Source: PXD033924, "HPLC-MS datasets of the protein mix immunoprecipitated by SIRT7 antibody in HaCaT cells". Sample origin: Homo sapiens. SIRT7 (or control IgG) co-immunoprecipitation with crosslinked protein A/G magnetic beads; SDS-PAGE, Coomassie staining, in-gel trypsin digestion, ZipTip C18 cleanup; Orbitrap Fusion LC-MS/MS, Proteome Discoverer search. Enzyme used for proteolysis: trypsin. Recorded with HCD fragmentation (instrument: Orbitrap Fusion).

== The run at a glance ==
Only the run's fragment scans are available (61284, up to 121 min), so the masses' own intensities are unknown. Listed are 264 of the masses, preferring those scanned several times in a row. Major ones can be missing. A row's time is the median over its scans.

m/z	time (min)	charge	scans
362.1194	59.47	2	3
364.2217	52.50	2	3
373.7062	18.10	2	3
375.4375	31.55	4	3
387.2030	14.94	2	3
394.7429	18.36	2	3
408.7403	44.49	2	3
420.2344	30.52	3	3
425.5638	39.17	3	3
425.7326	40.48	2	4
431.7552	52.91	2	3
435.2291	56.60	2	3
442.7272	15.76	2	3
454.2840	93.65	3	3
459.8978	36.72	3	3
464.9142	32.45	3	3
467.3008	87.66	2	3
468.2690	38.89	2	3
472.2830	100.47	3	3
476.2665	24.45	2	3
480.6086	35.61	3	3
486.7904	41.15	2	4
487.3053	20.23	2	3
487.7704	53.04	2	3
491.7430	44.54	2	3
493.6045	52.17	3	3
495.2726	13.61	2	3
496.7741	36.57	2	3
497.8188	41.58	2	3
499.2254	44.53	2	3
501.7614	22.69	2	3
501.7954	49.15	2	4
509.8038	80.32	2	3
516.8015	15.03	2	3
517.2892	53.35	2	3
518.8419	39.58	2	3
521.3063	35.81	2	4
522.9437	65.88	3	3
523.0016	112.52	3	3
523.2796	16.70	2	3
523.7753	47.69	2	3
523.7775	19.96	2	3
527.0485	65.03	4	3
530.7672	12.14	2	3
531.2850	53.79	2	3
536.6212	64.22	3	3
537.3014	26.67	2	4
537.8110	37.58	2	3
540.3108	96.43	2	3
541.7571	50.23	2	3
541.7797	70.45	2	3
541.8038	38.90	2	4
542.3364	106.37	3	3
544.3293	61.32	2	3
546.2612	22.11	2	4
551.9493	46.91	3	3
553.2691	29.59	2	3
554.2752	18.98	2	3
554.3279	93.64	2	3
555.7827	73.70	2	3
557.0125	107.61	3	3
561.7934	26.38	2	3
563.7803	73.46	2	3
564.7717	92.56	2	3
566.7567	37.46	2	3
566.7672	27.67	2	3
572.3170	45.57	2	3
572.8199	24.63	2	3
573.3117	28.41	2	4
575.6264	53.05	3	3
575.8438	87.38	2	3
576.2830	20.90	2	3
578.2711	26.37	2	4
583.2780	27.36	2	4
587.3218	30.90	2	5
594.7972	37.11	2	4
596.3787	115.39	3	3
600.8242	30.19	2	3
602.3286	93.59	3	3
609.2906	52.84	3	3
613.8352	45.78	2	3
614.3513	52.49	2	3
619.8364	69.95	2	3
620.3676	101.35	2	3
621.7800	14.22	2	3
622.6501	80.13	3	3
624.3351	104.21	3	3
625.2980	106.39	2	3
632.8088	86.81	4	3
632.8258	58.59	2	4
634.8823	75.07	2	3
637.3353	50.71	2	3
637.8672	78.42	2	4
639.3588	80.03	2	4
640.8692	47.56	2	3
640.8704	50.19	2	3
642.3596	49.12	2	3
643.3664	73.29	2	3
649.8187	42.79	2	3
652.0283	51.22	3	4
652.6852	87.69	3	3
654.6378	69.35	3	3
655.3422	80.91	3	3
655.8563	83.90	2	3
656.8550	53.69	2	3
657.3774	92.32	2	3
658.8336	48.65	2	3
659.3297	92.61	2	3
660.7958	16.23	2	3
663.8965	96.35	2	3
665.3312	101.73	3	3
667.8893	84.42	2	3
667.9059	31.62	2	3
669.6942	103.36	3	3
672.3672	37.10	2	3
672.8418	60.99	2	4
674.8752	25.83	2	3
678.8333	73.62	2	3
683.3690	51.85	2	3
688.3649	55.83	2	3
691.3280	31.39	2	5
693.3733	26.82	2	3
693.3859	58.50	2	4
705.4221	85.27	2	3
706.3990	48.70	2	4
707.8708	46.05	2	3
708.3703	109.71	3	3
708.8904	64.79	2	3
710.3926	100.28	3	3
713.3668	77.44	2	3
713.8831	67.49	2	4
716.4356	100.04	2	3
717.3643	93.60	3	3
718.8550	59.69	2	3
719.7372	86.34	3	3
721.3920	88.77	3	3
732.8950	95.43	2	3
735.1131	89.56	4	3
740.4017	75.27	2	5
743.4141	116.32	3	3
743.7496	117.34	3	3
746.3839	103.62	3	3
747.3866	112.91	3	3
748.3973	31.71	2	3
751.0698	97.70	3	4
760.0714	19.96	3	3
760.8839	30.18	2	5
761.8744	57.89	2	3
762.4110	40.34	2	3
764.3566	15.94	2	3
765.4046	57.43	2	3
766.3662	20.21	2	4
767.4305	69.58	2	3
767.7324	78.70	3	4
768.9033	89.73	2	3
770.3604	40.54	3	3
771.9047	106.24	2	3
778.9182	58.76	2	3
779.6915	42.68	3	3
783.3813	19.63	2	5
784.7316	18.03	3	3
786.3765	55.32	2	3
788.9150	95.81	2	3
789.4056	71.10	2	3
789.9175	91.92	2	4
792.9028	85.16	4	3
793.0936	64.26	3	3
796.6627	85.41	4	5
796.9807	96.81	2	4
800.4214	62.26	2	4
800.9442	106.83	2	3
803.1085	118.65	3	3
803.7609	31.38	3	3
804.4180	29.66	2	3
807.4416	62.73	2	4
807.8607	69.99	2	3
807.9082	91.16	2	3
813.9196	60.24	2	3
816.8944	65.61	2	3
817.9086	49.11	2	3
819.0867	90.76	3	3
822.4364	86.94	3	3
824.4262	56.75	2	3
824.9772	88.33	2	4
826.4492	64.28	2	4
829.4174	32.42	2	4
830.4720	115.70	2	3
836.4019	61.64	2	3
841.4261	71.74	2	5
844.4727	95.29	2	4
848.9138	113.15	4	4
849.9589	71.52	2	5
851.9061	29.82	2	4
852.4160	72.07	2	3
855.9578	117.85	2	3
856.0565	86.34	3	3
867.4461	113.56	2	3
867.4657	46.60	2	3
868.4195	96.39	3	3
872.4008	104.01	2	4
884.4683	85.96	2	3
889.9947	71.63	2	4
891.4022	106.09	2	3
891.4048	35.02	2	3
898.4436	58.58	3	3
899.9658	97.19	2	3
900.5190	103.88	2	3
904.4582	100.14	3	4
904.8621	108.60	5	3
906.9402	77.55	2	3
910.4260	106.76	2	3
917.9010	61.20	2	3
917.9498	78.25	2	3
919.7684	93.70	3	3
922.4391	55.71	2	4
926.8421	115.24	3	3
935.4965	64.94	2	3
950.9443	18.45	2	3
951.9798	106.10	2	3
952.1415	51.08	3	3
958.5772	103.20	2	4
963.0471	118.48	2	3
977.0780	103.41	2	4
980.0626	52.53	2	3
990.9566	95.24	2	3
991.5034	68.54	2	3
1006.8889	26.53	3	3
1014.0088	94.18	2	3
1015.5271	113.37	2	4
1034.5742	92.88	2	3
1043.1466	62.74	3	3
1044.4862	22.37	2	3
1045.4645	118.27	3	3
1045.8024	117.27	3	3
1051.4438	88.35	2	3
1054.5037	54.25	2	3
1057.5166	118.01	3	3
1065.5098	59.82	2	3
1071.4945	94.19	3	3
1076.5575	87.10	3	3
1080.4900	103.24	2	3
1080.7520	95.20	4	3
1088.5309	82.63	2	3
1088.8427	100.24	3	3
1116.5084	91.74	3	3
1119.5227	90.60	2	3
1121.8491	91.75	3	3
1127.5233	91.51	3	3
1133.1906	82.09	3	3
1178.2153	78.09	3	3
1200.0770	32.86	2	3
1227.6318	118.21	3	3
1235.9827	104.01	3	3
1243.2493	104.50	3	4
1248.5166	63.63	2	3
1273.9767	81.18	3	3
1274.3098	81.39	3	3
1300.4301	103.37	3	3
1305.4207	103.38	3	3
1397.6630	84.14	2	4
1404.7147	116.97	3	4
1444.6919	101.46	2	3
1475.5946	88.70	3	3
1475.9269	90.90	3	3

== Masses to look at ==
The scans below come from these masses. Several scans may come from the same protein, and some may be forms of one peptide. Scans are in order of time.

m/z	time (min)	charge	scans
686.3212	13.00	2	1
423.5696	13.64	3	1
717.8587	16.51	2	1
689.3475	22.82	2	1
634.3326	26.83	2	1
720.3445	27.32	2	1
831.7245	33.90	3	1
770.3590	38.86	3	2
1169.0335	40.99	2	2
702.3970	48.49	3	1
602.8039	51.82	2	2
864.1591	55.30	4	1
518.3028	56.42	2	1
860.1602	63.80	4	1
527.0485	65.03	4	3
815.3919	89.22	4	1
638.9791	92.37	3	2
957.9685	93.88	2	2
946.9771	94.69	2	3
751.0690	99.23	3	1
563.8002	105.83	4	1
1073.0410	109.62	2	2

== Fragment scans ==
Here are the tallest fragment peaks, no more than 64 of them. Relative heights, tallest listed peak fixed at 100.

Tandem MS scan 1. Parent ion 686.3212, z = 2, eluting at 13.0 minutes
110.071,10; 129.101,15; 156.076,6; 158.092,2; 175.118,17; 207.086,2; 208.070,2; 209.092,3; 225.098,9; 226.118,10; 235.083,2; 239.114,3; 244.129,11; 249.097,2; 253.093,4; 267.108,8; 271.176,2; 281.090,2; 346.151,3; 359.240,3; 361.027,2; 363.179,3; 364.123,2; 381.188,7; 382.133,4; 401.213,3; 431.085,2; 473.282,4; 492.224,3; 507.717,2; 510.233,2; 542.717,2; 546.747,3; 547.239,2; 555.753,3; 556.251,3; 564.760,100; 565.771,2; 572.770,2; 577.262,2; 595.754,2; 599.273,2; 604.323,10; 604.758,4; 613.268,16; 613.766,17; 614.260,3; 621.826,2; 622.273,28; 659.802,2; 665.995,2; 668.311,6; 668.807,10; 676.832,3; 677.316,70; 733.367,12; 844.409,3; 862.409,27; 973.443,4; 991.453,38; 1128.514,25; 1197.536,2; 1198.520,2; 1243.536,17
Fragment matches:
- imm H, 110.07
- y1-NH3, 158.09
- y1, 175.12
- int N[Deamidated]H-CO, 225.10
- b2-H2O, 226.12
- int HE-CO, 239.11
- b2, 244.13
- int HE-H2O, 249.10
- int N[Deamidated]H, 253.09
- int HE, 267.11
- y2-NH3, 271.18
- y3, 359.24
- b3-H2O, 363.18
- int N[Deamidated]HE-H2O, 364.12
- b3, 381.19
- int N[Deamidated]HE, 382.13
- y4, 473.28
- b4-H2O, 492.22
- b4, 510.23
- b9^2, 542.72
- y9-H2O^2, 555.75
- y9-NH3^2, 556.25
- y9^2, 564.76
- b10^2, 599.27
- y5, 604.32
- y10-H2O^2, 613.27
- y10-NH3^2, 613.77
- y10^2, 622.27
- precursor-H2O^2, 677.32
- y6, 733.37
- y7-H2O, 844.41
- y7, 862.41
- y8-H2O, 973.44
- y8, 991.45
- y9, 1128.51
- b10, 1197.54
- y10, 1243.54
Proposed peptides:
#1 KN[Deamidated]HEEEMNALR (99%)
Protein: Keratin, type I cytoskeletal 14 (KRT14, P02533) (or a close relative)

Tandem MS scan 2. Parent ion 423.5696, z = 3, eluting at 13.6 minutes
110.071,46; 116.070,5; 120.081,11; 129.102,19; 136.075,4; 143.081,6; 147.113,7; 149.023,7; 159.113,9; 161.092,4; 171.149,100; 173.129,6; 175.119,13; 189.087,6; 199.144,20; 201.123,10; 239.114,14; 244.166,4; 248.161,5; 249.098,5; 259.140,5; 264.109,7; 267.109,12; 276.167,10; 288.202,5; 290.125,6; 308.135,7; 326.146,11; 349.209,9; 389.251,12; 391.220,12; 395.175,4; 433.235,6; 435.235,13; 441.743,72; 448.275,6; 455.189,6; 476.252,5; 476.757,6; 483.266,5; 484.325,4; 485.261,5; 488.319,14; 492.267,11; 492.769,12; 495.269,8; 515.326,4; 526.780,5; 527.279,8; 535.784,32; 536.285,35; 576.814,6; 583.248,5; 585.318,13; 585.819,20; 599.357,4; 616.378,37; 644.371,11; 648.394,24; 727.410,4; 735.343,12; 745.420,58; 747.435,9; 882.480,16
Fragment matches:
- imm H, 110.07
- int ST-CO, 161.09
- a2, 171.15
- int ST, 189.09
- b2, 199.14
- int TH, 239.11
- int HE-H2O, 249.10
- y2-NH3, 259.14
- int HE, 267.11
- y2, 276.17
- int STH-H2O, 308.14
- int STH, 326.15
- y3, 389.25
- y7-NH3^2, 433.24
- y7^2, 441.74
- int STHE, 455.19
- y8-H2O^2, 483.27
- y4, 488.32
- y8^2, 492.27
- y8^2 isotope, 492.77
- y9-H2O^2, 526.78
- y9^2, 535.78
- y9^2 isotope, 536.29
- y10^2, 585.32
- y5-NH3, 599.36
- y5, 616.38
- y6-H2O, 727.41
- y6, 745.42
- y7, 882.48
Proposed peptides:
#1 VVSTHEQVLRT (99%)
Protein: Keratin, type I cytoskeletal 14 (KRT14, P02533) (or a close relative)

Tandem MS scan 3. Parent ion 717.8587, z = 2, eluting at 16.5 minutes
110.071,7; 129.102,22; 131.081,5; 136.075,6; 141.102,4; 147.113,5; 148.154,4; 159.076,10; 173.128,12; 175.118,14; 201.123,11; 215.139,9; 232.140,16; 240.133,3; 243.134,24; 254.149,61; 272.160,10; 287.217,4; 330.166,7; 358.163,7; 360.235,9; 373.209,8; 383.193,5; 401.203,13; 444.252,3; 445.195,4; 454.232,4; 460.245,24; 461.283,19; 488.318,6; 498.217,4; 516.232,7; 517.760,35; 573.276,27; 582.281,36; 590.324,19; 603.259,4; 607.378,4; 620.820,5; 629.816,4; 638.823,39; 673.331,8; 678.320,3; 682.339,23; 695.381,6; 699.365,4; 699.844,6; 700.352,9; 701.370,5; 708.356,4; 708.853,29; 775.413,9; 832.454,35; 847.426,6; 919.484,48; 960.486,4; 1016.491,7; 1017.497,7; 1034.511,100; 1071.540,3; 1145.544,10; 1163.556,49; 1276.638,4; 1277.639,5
Fragment matches:
- a2, 131.08
- b2, 159.08
- int SL-CO, 173.13
- y1, 175.12
- int SL, 201.12
- int LE-CO, 215.14
- y2, 232.14
- int LE, 243.13
- b3-H2O, 254.15
- b3, 272.16
- int SLE, 330.17
- int LEN[Deamidated], 358.16
- y3, 360.24
- a4, 373.21
- b4-H2O, 383.19
- b4, 401.20
- y4-NH3, 444.25
- int SLEN[Deamidated], 445.20
- y8^2, 460.25
- y4, 461.28
- b5-H2O, 498.22
- b5, 516.23
- y9^2, 517.76
- y10-H2O^2, 573.28
- y10^2, 582.28
- y5, 590.32
- b6, 603.26
- y11-H2O^2, 629.82
- y11^2, 638.82
- y12-H2O^2, 673.33
- y12^2, 682.34
- precursor-H2O^2, 708.85
- y7, 832.45
- y8, 919.48
- y9-H2O, 1016.49
- y9-H2O isotope, 1017.50
- y9, 1034.51
- y10-H2O, 1145.54
- y10, 1163.56
- y11, 1276.64
- y11 isotope, 1277.64
Proposed peptides:
#1 ASLEN[Deamidated]SLEETKGR (99%)
Protein: Keratin, type I cytoskeletal 14 (KRT14, P02533) (or a close relative)

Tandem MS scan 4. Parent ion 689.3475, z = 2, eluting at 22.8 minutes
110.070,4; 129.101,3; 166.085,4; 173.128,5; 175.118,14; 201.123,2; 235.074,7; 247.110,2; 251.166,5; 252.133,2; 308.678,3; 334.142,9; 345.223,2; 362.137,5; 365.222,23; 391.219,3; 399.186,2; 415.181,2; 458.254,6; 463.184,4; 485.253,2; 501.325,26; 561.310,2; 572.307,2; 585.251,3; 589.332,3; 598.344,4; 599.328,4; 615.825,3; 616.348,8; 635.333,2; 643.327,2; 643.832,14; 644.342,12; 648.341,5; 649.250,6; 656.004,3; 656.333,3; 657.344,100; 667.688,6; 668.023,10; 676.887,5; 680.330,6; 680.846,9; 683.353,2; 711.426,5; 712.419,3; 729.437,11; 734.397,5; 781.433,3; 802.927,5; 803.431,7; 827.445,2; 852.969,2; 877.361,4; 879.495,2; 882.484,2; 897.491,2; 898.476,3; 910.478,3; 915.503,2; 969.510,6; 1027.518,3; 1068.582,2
Fragment matches:
- y1, 175.12
- b2, 235.07
- b3, 334.14
- y6^2, 365.22
- b4-CH4SO, 399.19
- int VEAD, 415.18
- y8^2, 458.25
- b4, 463.18
- y4, 501.33
- y10^2, 572.31
- b6-CH4SO, 585.25
- y5-NH3, 599.33
- y11^2, 615.83
- y5, 616.35
- b6, 649.25
- precursor-CH4SO^2, 657.34
- y6, 729.44
- b8, 877.36
- y8-H2O, 897.49
- y8-NH3, 898.48
- y8, 915.50
- y9-NH3, 1027.52
Proposed peptides:
#1 M[Oxidation]SVEADIN[Deamidated]GLRR (90%)
Protein: Keratin, type I cytoskeletal 14 (KRT14, P02533) (or a close relative)

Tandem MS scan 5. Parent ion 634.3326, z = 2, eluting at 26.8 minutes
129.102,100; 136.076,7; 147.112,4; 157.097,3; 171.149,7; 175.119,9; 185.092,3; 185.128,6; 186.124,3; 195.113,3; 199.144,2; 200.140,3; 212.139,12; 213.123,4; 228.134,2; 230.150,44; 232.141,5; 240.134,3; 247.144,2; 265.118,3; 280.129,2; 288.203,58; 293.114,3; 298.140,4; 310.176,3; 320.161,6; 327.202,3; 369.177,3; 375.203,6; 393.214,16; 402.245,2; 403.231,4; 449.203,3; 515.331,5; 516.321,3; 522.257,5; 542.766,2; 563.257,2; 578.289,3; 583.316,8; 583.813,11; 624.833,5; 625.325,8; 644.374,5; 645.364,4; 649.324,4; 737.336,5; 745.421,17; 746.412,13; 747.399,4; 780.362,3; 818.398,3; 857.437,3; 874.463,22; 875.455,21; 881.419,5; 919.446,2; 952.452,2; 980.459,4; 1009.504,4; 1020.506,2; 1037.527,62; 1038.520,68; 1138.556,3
Fragment matches:
- imm Y, 136.08
- y1, 175.12
- b2-H2O, 212.14
- b2-NH3, 213.12
- b2, 230.15
- int YE-CO, 265.12
- y2, 288.20
- int YE, 293.11
- b3-H2O, 375.20
- b3, 393.21
- y3, 403.23
- y4, 516.32
- b4, 522.26
- y9^2, 583.81
- precursor-H2O^2, 625.33
- y5, 645.36
- y6, 746.41
- y7-H2O, 857.44
- y7, 875.46
- b8, 980.46
- y8-H2O, 1020.51
- y8, 1038.52
Proposed peptides:
#1 TKYETELN[Deamidated]LR (95%)
Protein: Keratin, type I cytoskeletal 14 (KRT14, P02533) (or a close relative)

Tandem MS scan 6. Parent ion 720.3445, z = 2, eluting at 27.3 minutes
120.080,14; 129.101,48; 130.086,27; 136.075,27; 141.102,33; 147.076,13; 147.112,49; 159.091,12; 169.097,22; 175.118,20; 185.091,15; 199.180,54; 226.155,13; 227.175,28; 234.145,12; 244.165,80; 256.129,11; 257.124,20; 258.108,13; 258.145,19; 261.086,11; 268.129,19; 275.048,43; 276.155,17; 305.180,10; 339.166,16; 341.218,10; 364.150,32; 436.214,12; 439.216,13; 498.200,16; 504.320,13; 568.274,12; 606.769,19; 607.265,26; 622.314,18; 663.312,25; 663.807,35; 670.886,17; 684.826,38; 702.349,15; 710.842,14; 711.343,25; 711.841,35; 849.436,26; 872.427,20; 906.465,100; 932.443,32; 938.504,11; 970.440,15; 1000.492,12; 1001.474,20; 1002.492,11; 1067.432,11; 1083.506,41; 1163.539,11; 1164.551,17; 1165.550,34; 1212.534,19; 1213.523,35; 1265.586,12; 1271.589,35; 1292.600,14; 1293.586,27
Fragment matches:
- y1-H2O, 129.10
- y1-NH3, 130.09
- imm Y, 136.08
- y1, 147.11
- a2, 199.18
- b2, 227.18
- y2-H2O, 258.15
- y2, 276.16
- b3, 341.22
- y3, 439.22
- y9^2, 607.27
- y10^2, 663.81
- precursor-H2O^2, 711.34
- precursor-NH3^2, 711.84
- b7, 872.43
- y7, 970.44
- b8, 1001.47
- b9, 1164.55
- y9, 1213.52
- a10, 1265.59
- b10, 1293.59
Proposed peptides:
#1 ILNEMRDQ[Deamidated]YEK (90%)
Protein: Keratin, type I cytoskeletal 14 (KRT14, P02533) (or a close relative)

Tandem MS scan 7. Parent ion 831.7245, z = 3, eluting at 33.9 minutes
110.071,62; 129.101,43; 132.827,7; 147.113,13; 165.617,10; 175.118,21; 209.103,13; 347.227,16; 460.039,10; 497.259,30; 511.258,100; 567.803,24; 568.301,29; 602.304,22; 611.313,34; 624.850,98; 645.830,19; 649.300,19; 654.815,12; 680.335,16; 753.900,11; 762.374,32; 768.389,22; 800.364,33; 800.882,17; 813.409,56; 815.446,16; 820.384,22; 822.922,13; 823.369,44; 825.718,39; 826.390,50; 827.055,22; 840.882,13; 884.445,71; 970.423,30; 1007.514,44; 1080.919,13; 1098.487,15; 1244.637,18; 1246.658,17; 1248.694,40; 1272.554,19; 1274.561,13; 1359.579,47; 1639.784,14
Fragment matches:
- imm H, 110.07
- y1, 175.12
- int AH, 209.10
- b9^2, 511.26
- b10^2, 567.80
- b10^2 isotope, 568.30
- b11-H2O^2, 602.30
- b11^2, 611.31
- b12-H2O^2, 645.83
- y6, 649.30
- b14^2, 762.37
- b7, 813.41
- y8, 823.37
- precursor-H2O^3, 825.72
- y16^2, 840.88
- b8, 884.45
- y9, 970.42
- y10, 1098.49
- y12, 1272.55
- y13, 1359.58
Proposed peptides:
#1 RLLEGEDAHLSSSQFSSGS[Formyl]QSSR (10%)
#2 RLLEGEDAHLSSSQFSSGSQS[Formyl]SR (10%)
#3 RLLEGEDAHLSSSQFSSGSQSS[Formyl]R (10%)
Protein: Keratin, type I cytoskeletal 14 (KRT14, P02533) (or a close relative), if the peptide is right

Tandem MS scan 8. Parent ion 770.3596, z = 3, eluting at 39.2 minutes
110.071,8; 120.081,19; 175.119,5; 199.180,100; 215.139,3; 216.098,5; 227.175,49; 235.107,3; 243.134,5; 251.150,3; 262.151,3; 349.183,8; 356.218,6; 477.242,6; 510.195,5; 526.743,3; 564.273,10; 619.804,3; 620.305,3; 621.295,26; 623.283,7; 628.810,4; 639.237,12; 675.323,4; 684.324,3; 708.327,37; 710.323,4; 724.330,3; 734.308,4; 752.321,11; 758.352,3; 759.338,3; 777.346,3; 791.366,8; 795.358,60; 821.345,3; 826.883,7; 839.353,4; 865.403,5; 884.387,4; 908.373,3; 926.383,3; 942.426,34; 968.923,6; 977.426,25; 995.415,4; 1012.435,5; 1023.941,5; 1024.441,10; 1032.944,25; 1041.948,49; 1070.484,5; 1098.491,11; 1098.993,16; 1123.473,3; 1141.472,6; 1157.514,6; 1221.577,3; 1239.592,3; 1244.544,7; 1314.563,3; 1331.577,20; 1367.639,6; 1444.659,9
Fragment matches:
- imm H, 110.07
- imm F, 120.08
- y1, 175.12
- a2, 199.18
- int LE-CO, 215.14
- int SQ, 216.10
- b2, 227.18
- int FS, 235.11
- int LE, 243.13
- int HL, 251.15
- y2, 262.15
- y3, 349.18
- b3, 356.22
- y4, 477.24
- y10-H2O^2, 526.74
- y5, 564.27
- y6, 621.30
- b13-H2O^2, 675.32
- b13^2, 684.32
- y7, 708.33
- y8-H2O, 777.35
- y15^2, 791.37
- y8, 795.36
- y16^2, 826.88
- b8, 865.40
- y9, 942.43
- y19-NH3^2, 968.92
- y19^2, 977.43
- y20-H2O^2, 1032.94
- y20^2, 1041.95
- y10, 1070.48
- y21^2, 1098.49
- y21^2 isotope, 1098.99
- y11, 1157.51
- b12-H2O, 1221.58
- b12, 1239.59
- y12, 1244.54
- y13-NH3, 1314.56
- y13, 1331.58
- b13, 1367.64
- y14, 1444.66
Proposed peptides:
#1 LLEGEDAHLSSSQFSSGSQSSR (99%)
Protein: Keratin, type I cytoskeletal 14 (KRT14, P02533) (or a close relative)

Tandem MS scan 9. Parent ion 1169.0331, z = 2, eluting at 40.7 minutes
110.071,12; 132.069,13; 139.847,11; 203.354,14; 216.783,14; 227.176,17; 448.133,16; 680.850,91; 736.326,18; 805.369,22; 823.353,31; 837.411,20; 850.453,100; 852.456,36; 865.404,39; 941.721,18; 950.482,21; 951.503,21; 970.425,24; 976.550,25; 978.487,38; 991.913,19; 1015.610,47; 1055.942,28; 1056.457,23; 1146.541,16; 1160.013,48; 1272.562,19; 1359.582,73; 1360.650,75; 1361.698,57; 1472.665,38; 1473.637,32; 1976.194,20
Fragment matches:
- imm H, 110.07
- b2, 227.18
- y7, 736.33
- y15^2, 805.37
- y8, 823.35
- a8, 837.41
- b8, 865.40
- y9, 970.43
- b9, 978.49
- y20^2, 1055.94
- precursor-H2O^2, 1160.01
- y12, 1272.56
- y13, 1359.58
- y14, 1472.67
Proposed peptides:
#1 LLEGEDAHLSSSQFSS[Formyl]GSQSSR (10%)
#2 LLEGEDAHLSSSQFSSGSQS[Formyl]SR (10%)
#3 LLEGEDAHLSSSQFSSGSQSS[Formyl]R (10%)
#4 LLEGEDAHLSSSQFSSGS[Formyl]QSSR (10%)
Protein: Keratin, type I cytoskeletal 14 (KRT14, P02533) (or a close relative), if the peptide is right

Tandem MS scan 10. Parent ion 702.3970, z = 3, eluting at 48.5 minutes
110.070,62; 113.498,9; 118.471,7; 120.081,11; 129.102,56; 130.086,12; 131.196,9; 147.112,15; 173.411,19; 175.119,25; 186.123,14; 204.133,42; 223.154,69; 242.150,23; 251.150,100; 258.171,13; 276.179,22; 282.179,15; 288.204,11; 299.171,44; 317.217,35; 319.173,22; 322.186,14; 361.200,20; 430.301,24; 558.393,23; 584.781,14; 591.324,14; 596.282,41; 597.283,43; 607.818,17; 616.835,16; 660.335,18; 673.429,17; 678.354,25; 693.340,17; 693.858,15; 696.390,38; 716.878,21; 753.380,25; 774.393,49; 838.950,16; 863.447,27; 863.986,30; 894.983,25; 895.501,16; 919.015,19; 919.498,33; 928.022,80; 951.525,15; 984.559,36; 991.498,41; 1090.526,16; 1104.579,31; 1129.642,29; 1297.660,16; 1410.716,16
Fragment matches:
- imm H, 110.07
- y1-H2O, 129.10
- y1-NH3, 130.09
- y1, 147.11
- y2-H2O, 186.12
- y2, 204.13
- a2, 223.15
- int LQ, 242.15
- b2, 251.15
- y3, 317.22
- b3-H2O, 361.20
- y4, 430.30
- y5, 558.39
- b11^2, 660.34
- y6, 673.43
- precursor-H2O^3, 696.39
- b12^2, 716.88
- b13^2, 774.39
- y15^2, 863.99
- b15^2, 894.98
- y16-H2O^2, 919.02
- y16-NH3^2, 919.50
- y16^2, 928.02
- b16^2, 951.53
- y17^2, 984.56
Proposed peptides:
#1 HLQLAIRNDEELN[Deamidated]KLLGK (99%)
Protein: Histone H2A type 1-D (H2AC7, P20671) (or a close relative)

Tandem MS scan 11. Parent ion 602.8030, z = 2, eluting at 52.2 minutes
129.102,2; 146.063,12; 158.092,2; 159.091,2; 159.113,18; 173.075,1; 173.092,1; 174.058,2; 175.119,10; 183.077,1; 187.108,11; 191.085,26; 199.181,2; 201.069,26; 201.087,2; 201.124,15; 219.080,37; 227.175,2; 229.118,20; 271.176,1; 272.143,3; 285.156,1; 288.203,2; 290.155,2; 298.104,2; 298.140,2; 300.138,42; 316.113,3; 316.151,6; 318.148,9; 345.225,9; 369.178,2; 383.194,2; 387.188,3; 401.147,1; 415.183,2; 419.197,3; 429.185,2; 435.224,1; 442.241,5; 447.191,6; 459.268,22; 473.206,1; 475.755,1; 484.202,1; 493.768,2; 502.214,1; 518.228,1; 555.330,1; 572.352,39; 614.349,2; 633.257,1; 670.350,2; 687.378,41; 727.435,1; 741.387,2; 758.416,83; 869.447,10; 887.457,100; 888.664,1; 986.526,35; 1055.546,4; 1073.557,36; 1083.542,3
Fragment matches:
- y1-NH3, 158.09
- int SV-CO, 159.11
- int EA-CO, 173.09
- y1, 175.12
- int EA-H2O, 183.08
- int SV, 187.11
- a2, 191.09
- b2-H2O, 201.07
- int EA, 201.09
- int VE-CO, 201.12
- b2, 219.08
- int VE, 229.12
- y2-NH3, 271.18
- int ING, 285.16
- y2, 288.20
- a3, 290.16
- int EAD-H2O, 298.10
- int SVE-H2O, 298.14
- b3-H2O, 300.14
- int EAD, 316.11
- int SVE, 316.15
- b3, 318.15
- y3, 345.23
- int SVEA, 387.19
- int VEAD, 415.18
- a4, 419.20
- y8-H2O^2, 435.22
- y4-NH3, 442.24
- b4, 447.19
- y4, 459.27
- y9^2, 493.77
- b5, 518.23
- y5-NH3, 555.33
- y5, 572.35
- b6, 633.26
- y6-NH3, 670.35
- y6, 687.38
- y7-NH3, 741.39
- y7, 758.42
- y8-H2O, 869.45
- y8, 887.46
- y9, 986.53
- y10-H2O, 1055.55
- y10, 1073.56
Proposed peptides:
#1 MSVEADINGLR (99%)
Protein: Keratin, type I cytoskeletal 14 (KRT14, P02533) (or a close relative)

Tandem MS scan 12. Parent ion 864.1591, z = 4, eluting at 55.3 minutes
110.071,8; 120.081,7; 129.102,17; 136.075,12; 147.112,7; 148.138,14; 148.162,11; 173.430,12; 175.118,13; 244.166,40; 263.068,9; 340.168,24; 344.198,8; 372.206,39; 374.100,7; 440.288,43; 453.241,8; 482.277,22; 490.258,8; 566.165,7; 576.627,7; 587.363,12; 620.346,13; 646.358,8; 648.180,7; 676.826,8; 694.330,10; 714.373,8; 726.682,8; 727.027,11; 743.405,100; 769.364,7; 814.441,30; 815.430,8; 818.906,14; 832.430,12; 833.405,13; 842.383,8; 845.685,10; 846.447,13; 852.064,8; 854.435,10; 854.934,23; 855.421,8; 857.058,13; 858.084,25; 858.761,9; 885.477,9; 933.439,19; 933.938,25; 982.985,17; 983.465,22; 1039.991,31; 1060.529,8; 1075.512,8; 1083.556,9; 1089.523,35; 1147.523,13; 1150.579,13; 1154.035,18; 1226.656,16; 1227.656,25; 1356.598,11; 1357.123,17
Fragment matches:
- imm H, 110.07
- y1, 175.12
- int M[Oxidation]D, 263.07
- y7^2, 372.21
- y4, 490.26
- y6, 646.36
- b11^2, 676.83
- b20^3, 726.68
- y7, 743.41
- b13^2, 769.36
- y8, 814.44
- b14^2, 818.91
- b23^3, 857.06
- y9, 885.48
- b17^2, 933.44
- b17^2 isotope, 933.94
- b18^2, 982.99
- y10-NH3, 983.47
- b19^2, 1039.99
- b20^2, 1089.52
- y11, 1147.52
- b21^2, 1154.04
Proposed peptides:
#1 KNHEEEMNALRGQVGGDVNVEM[Oxidation]DAAPGVDLSR (90%)
Protein: Keratin, type I cytoskeletal 14 (KRT14, P02533) (or a close relative)

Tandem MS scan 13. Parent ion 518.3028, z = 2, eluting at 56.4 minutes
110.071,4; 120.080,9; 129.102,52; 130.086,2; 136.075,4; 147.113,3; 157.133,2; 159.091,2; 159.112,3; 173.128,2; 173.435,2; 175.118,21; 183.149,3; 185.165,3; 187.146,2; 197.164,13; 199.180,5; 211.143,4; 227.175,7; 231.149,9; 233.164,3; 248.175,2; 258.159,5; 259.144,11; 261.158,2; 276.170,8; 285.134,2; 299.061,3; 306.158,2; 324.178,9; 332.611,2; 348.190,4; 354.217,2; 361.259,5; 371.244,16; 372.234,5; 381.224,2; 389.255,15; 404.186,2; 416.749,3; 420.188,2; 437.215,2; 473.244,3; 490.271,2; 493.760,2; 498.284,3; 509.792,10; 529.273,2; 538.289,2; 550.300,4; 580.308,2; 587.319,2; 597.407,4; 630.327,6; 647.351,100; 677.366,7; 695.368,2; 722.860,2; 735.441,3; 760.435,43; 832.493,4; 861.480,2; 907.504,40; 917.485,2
Fragment matches:
- imm F, 120.08
- y1, 175.12
- int LP-CO, 183.15
- int LP, 211.14
- int FL-CO, 233.16
- a2, 248.18
- b2-H2O, 258.16
- b2-NH3, 259.14
- int FL, 261.16
- b2, 276.17
- y5^2, 324.18
- a3, 361.26
- b3-H2O, 371.24
- b3, 389.26
- y3-NH3, 420.19
- y3, 437.22
- precursor-NH3^2, 509.79
- y4, 550.30
- y5-NH3, 630.33
- y5, 647.35
- y6, 760.44
- b7, 861.48
- y7, 907.50
Proposed peptides:
#1 KFLPLFDR (99%)
Protein: 10 kDa heat shock protein, mitochondrial (HSPE1, P61604)

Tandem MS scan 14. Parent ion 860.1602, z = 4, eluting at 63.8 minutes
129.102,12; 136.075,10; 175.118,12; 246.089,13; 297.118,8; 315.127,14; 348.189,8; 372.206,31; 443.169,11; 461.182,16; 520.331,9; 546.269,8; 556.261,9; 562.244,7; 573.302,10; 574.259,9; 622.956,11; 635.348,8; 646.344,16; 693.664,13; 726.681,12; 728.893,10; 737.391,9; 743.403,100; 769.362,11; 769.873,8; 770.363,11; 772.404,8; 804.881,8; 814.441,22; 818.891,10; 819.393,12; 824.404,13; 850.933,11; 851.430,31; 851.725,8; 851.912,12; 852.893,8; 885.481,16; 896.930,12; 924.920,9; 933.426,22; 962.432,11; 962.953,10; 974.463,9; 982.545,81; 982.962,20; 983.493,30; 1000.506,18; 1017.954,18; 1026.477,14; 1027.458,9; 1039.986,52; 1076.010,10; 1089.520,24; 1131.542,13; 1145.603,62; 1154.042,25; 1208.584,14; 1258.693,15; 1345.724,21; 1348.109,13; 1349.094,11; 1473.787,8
Relative to scan 12, the neutral mass is about 16.00 Da lighter. The peaks in common include scan 12's b20^3, b21^2, y1, y6, y7, y7^2, y8 and y9. Shifted by that mass, divided by the ion's charge: scan 12's b23^3 to 851.73, y11 to 1131.54.
Fragment matches:
- y1, 175.12
- int MN, 246.09
- y7^2, 372.21
- b14^3, 546.27
- y6, 646.34
- b19^3, 693.66
- b20^3, 726.68
- y7, 743.40
- b13^2, 769.36
- y8, 814.44
- b14^2, 818.89
- b14^2 isotope, 819.39
- b23^3, 851.73
- y9, 885.48
- b17-NH3^2, 924.92
- b17^2, 933.43
- b18-NH3^2, 974.46
- b18^2, 982.96
- y10, 1000.51
- b19^2, 1039.99
- b20^2, 1089.52
- y11, 1131.54
- b21^2, 1154.04
- b25^2, 1348.11
Proposed peptides:
#1 KNHEEEMNALRGQVGGDVNVEMDAAPGVDLSR (90%)
Protein: Keratin, type I cytoskeletal 14 (KRT14, P02533) (or a close relative)

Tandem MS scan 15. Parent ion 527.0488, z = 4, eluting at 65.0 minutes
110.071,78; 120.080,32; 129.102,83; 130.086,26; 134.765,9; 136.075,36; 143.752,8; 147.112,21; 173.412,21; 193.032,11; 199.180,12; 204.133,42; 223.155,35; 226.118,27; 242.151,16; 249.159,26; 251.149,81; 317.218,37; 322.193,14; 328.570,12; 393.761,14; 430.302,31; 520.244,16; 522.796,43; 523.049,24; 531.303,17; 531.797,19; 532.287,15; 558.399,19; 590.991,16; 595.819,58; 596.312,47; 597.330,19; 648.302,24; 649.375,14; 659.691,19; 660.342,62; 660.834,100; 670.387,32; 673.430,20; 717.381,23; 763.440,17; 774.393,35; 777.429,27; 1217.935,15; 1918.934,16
The same neutral mass as scan 10, at another charge, but 17 min later. Shared peaks include scan 10's b11^2, b13^2, y1, y2, y3, y4, y5 and y6.
Fragment matches:
- imm H, 110.07
- y1-H2O, 129.10
- y1-NH3, 130.09
- y1, 147.11
- y2, 204.13
- a2, 223.16
- int LQ, 242.15
- b2, 251.15
- y3, 317.22
- y7^2, 393.76
- y4, 430.30
- y9^2, 522.80
- b9^2, 531.30
- y5, 558.40
- b10^2, 595.82
- b11^2, 660.34
- y6, 673.43
- b13^2, 774.39
Proposed peptides:
#1 HLQLAIRNDEELN[Deamidated]KLLGK (98%)
Protein: Histone H2A type 1-D (H2AC7, P20671) (or a close relative)

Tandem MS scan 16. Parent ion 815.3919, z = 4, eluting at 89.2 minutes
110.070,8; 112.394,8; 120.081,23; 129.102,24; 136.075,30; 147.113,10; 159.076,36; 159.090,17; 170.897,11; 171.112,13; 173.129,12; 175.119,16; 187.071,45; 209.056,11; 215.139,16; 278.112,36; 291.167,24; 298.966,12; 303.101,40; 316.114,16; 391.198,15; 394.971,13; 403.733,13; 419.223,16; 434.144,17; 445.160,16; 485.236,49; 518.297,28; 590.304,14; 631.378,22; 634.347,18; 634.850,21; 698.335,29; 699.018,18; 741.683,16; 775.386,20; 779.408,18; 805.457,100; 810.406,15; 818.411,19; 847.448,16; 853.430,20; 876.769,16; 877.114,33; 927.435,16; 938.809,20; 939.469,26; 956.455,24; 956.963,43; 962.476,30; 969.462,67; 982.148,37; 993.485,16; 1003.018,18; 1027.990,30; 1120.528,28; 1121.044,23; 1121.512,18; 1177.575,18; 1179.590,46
Fragment matches:
- imm F, 120.08
- y1-H2O, 129.10
- y1, 147.11
- a2, 159.08
- imm W, 159.09
- b2, 187.07
- y3, 291.17
- b3, 316.11
- y4, 419.22
- b4, 445.16
- y5, 518.30
- y6, 631.38
- y8, 847.45
- y23^3, 876.77
- y24^3, 938.81
- y9, 962.48
- y18-H2O^2, 993.49
Proposed peptides:
#1 DAEEWFFTKTEELNREVATN[Deamidated]SELVQSGK (80%)
#2 DAEEWFFTKTEELN[Deamidated]REVATNSELVQSGK (5%)
Protein: Keratin, type I cytoskeletal 14 (KRT14, P02533) (or a close relative)

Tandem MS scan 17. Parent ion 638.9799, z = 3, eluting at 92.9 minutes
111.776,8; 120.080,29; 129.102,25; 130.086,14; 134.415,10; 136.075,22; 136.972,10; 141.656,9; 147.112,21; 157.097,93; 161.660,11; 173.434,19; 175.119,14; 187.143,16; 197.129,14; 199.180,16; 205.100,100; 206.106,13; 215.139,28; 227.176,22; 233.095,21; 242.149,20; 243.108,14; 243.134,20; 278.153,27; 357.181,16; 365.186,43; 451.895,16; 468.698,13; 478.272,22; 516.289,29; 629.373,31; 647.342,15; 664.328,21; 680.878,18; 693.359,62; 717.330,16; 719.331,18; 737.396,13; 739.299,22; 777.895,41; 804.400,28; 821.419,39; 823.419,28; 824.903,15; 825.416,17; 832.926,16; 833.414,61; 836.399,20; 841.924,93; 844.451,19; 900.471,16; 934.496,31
Fragment matches:
- y1-H2O, 129.10
- y1-NH3, 130.09
- y1, 147.11
- a2, 205.10
- int IE-CO, 215.14
- b2, 233.10
- int LQ, 242.15
- int QN, 243.11
- int IE, 243.13
- y2, 278.15
- y3, 365.19
- y4, 478.27
- y11^2, 664.33
- y6, 693.36
- b6, 739.30
- y13^2, 777.90
- y7-NH3, 804.40
- y7, 821.42
- y14-H2O^2, 832.93
- y14-NH3^2, 833.41
- y14^2, 841.92
- y8, 934.50
Proposed peptides:
#1 TMQNLEIELQSQLSMK, carrying a sodium ion in place of a proton (+21.982 Da) at an undetermined site (90%)
Protein: Keratin, type I cytoskeletal 14 (KRT14, P02533) (or a close relative)

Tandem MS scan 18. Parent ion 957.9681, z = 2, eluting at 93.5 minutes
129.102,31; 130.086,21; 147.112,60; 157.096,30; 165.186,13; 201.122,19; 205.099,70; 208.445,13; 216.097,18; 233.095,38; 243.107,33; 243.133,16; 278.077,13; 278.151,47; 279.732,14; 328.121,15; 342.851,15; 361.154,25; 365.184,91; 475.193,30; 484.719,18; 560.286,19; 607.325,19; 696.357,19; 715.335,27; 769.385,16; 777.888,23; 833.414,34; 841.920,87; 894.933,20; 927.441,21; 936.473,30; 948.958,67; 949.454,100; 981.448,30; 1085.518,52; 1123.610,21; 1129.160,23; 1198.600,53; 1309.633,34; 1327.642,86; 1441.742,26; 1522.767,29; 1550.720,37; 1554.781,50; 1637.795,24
Same neutral mass as scan 17, at another charge. A modification may sit on another residue here, which would move the fragments between the two sites. Shared peaks include scan 17's b2, y1, y2, y3, y13^2 and y14^2.
Fragment matches:
- y1-H2O, 129.10
- y1-NH3, 130.09
- y1, 147.11
- int LS, 201.12
- a2, 205.10
- int QS, 216.10
- b2, 233.10
- int QN, 243.11
- int LE, 243.13
- y2, 278.15
- b3, 361.15
- y3, 365.18
- b4, 475.19
- y13-NH3^2, 769.39
- y13^2, 777.89
- y14-NH3^2, 833.41
- y14^2, 841.92
- precursor-H2O^2, 948.96
- precursor-NH3^2, 949.45
- b8, 981.45
- y9, 1085.52
- y10, 1198.60
- y11-H2O, 1309.63
- y11, 1327.64
- b13, 1550.72
- y13, 1554.78
- b14, 1637.80
Proposed peptides:
#1 TMQNLEIELQSQLSMK with a sodium ion in place of a proton (+21.982 Da) (unlocalised) (90%)
Protein: Keratin, type I cytoskeletal 14 (KRT14, P02533) (or a close relative)

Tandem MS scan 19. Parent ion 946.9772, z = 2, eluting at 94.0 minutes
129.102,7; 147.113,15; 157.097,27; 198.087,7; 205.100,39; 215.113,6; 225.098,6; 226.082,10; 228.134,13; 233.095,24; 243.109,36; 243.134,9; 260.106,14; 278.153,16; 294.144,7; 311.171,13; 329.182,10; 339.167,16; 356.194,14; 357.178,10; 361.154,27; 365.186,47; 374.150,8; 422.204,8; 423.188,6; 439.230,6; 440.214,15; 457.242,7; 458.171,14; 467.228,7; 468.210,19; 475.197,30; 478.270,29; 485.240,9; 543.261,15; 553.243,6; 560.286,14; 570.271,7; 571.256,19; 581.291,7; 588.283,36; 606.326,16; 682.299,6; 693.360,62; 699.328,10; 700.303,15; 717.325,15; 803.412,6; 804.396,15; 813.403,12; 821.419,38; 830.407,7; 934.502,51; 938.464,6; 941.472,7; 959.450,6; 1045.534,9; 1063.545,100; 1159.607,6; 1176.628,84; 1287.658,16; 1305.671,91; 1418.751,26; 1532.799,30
Against scan 17, the neutral mass is about 21.98 Da lighter. Shared peaks include scan 17's b2, y1, y2, y3, y4, y6, y7 and y8. Shifted by that mass: scan 17's b6 to 717.33.
Fragment matches:
- y1-H2O, 129.10
- y1, 147.11
- a2, 205.10
- int QN-CO, 215.11
- int NL, 228.13
- b2, 233.10
- int QN, 243.11
- int LE, 243.13
- int MQ, 260.11
- y2, 278.15
- int LQS-H2O, 311.17
- int LQS, 329.18
- int NLE-H2O, 339.17
- int QNL, 356.19
- int NLE, 357.18
- b3, 361.15
- y3, 365.19
- int MQN, 374.15
- int LQSQ, 457.24
- b4-NH3, 458.17
- b4, 475.20
- y4, 478.27
- a5, 560.29
- b5-H2O, 570.27
- b5-NH3, 571.26
- b5, 588.28
- y5, 606.33
- y6, 693.36
- b6-NH3, 700.30
- b6, 717.33
- y7-H2O, 803.41
- y7-NH3, 804.40
- y7, 821.42
- b7, 830.41
- y8, 934.50
- precursor-NH3^2, 938.46
- b8, 959.45
- y9-H2O, 1045.53
- y9, 1063.55
- y10-NH3, 1159.61
- y10, 1176.63
- y11-H2O, 1287.66
- y11, 1305.67
- y12, 1418.75
- y13, 1532.80
Proposed peptides:
#1 TMQNLEIELQSQLSMK (99%)
Protein: Keratin, type I cytoskeletal 14 (KRT14, P02533) (or a close relative)

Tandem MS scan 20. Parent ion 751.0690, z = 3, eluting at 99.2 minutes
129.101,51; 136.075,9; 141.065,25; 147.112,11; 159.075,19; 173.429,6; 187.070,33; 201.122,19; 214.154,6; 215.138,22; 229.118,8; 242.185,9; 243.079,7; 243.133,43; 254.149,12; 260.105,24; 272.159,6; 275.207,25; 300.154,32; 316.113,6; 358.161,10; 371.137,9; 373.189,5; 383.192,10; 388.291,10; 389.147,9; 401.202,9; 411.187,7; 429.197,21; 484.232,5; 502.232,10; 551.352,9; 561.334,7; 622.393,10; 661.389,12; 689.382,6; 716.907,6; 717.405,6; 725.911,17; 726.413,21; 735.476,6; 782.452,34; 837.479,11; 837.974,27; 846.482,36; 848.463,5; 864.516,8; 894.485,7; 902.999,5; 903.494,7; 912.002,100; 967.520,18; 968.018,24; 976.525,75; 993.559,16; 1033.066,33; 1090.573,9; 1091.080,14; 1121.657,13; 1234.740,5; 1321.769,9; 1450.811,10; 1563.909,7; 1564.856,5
Fragment matches:
- y1-H2O, 129.10
- imm Y, 136.08
- y1, 147.11
- a2, 159.08
- b2, 187.07
- int SL, 201.12
- int LE-CO, 215.14
- int DL, 229.12
- int LK, 242.19
- int LE, 243.13
- int MQ, 260.11
- a3, 272.16
- y2, 275.21
- b3, 300.15
- int DLE, 358.16
- int EMQ-H2O, 371.14
- int MQI, 373.19
- y3, 388.29
- int EMQ, 389.15
- a4, 401.20
- b4-H2O, 411.19
- b4, 429.20
- int LEMQ, 502.23
- y4, 551.35
- y9^2, 561.33
- y5, 622.39
- y11^2, 661.39
- y12-H2O^2, 716.91
- y12-NH3^2, 717.41
- y12^2, 725.91
- y12^2 isotope, 726.41
- y6, 735.48
- y13^2, 782.45
- y14-H2O^2, 837.48
- y14-NH3^2, 837.97
- y14^2, 846.48
- y7, 864.52
- y15-H2O^2, 903.00
- y15-NH3^2, 903.49
- y15^2, 912.00
- y16-H2O^2, 967.52
- y16-NH3^2, 968.02
- y16^2, 976.53
- y8, 993.56
- y17^2, 1033.07
- y18^2, 1090.57
- y18^2 isotope, 1091.08
- y9, 1121.66
- y10, 1234.74
- y11, 1321.77
- y12, 1450.81
- y13, 1563.91
Proposed peptides:
#1 ADLEMQIESLKEELAYLKK (99%)
Protein: Keratin, type I cytoskeletal 14 (KRT14, P02533) (or a close relative)

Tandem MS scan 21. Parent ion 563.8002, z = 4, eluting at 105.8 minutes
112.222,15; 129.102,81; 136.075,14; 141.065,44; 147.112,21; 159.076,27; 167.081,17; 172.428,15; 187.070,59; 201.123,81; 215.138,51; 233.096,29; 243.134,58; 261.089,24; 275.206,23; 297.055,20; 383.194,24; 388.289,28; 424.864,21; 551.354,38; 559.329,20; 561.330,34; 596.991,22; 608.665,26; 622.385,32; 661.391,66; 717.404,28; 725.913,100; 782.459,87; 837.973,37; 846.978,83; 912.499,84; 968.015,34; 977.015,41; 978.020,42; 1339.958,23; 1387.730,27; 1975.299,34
Relative to scan 20, the neutral mass is about 0.99 Da heavier. Shared peaks include scan 20's y2, y3, y4, y5, y9^2, y11^2, y12^2 and y13^2. Moved by the same mass, divided by the ion's charge: that scan's y14^2 to 846.98, y15^2 to 912.50, y16^2 to 977.02.
Fragment matches:
- y1-H2O, 129.10
- imm Y, 136.08
- y1, 147.11
- a2, 159.08
- b2, 187.07
- int SL, 201.12
- int LE-CO, 215.14
- int EM-CO, 233.10
- int LE, 243.13
- int EM, 261.09
- y2, 275.21
- y3, 388.29
- y4, 551.35
- y9^2, 561.33
- y15^3, 608.67
- y5, 622.39
- y11^2, 661.39
- y12-NH3^2, 717.40
- y12^2, 725.91
- y13^2, 782.46
- y14-H2O^2, 837.97
- y14^2, 846.98
- y15^2, 912.50
- y16-H2O^2, 968.02
- y16^2, 977.02
Proposed peptides:
#1 ADLEMQ[Deamidated]IESLKEELAYLKK (95%)
Protein: Keratin, type I cytoskeletal 14 (KRT14, P02533) (or a close relative)

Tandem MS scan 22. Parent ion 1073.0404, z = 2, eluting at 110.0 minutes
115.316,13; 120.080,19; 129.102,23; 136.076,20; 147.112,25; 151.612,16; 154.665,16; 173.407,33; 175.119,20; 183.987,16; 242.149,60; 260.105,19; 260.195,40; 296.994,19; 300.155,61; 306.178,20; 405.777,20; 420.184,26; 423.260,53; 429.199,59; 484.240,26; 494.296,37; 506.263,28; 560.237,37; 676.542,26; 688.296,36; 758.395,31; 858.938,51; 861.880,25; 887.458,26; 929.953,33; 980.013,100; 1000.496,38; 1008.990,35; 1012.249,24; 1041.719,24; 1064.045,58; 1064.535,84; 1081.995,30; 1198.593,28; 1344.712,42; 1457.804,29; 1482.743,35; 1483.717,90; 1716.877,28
Relative to scan 20, the neutral mass is about 106.12 Da lighter. Shared peaks include scan 20's b3, b4 and y1. Moved by the same mass, divided by the ion's charge: that scan's y7 to 758.40 (y6 here), y8 to 887.46 (y7 here), y12 to 1344.71 (y11 here), y13 to 1457.80 (y12 here), y15^2 to 858.94 (y14^2 here).
Fragment matches:
- y1-H2O, 129.10
- imm Y, 136.08
- y1, 147.11
- int QI, 242.15
- int MQ, 260.11
- y2, 260.20
- b3, 300.16
- y3, 423.26
- b4, 429.20
- y4, 494.30
- b5, 560.24
- b6, 688.30
- y6, 758.40
- y14^2, 858.94
- y7, 887.46
- y16^2, 980.01
- precursor-H2O^2, 1064.05
- precursor-NH3^2, 1064.54
- y11, 1344.71
- y12, 1457.80
- y14, 1716.88
Proposed peptides:
#1 ADLEMQIESLKEELAYLK, carrying a sodium ion in place of a proton (+21.982 Da) at an undetermined site (90%)
Protein: Keratin, type I cytoskeletal 14 (KRT14, P02533) (or a close relative)

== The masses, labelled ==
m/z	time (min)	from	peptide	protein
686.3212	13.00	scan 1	KN[Deamidated]HEEEMNALR	KRT14 (or a close relative)
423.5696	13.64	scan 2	VVSTHEQVLRT	KRT14 (or a close relative)
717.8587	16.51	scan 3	ASLEN[Deamidated]SLEETKGR	KRT14 (or a close relative)
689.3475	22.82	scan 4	M[Oxidation]SVEADIN[Deamidated]GLRR	KRT14 (or a close relative)
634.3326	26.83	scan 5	TKYETELN[Deamidated]LR	KRT14 (or a close relative)
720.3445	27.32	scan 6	ILNEMRDQ[Deamidated]YEK	KRT14 (or a close relative)
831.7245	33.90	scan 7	RLLEGEDAHLSSSQFSSGS[Formyl]QSSR (only a guess)	KRT14 (or a close relative), if the peptide is right
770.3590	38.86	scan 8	LLEGEDAHLSSSQFSSGSQSSR	KRT14 (or a close relative)
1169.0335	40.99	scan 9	LLEGEDAHLSSSQFSS[Formyl]GSQSSR (only a guess)	KRT14 (or a close relative), if the peptide is right
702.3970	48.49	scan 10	HLQLAIRNDEELN[Deamidated]KLLGK	H2AC7 (or a close relative)
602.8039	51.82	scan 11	MSVEADINGLR	KRT14 (or a close relative)
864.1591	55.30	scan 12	KNHEEEMNALRGQVGGDVNVEM[Oxidation]DAAPGVDLSR	KRT14 (or a close relative)
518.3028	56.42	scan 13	KFLPLFDR	HSPE1
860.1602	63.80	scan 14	KNHEEEMNALRGQVGGDVNVEMDAAPGVDLSR	KRT14 (or a close relative)
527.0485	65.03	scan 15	HLQLAIRNDEELN[Deamidated]KLLGK	H2AC7 (or a close relative)
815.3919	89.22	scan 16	DAEEWFFTKTEELNREVATN[Deamidated]SELVQSGK (site uncertain)	KRT14 (or a close relative)
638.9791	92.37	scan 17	TMQNLEIELQSQLSMK plus a sodium ion in place of a proton (+21.982 Da), site not determined	KRT14 (or a close relative)
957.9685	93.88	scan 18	TMQNLEIELQSQLSMK and a sodium ion in place of a proton (+21.982 Da), position not fixed by the fragments	KRT14 (or a close relative)
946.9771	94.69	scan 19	TMQNLEIELQSQLSMK	KRT14 (or a close relative)
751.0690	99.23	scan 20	ADLEMQIESLKEELAYLKK	KRT14 (or a close relative)
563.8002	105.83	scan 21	ADLEMQ[Deamidated]IESLKEELAYLKK	KRT14 (or a close relative)
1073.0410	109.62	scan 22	ADLEMQIESLKEELAYLK plus a sodium ion in place of a proton (+21.982 Da), site not determined	KRT14 (or a close relative)

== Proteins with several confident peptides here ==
- Scans 1, 2, 3, 4, 5, 6, 8, 11, 12, 14, 16, 17, 18, 19, 20, 21 and 22: 13 peptides of Keratin, type I cytoskeletal 14 (KRT14, P02533). These scans cover residues 202-223, 233-293, 301-328, 337-365, 418-439 and 460-470 of its 472 residues. 5 of the peptides could also come from a close relative. Scans 7 and 9 may belong here too.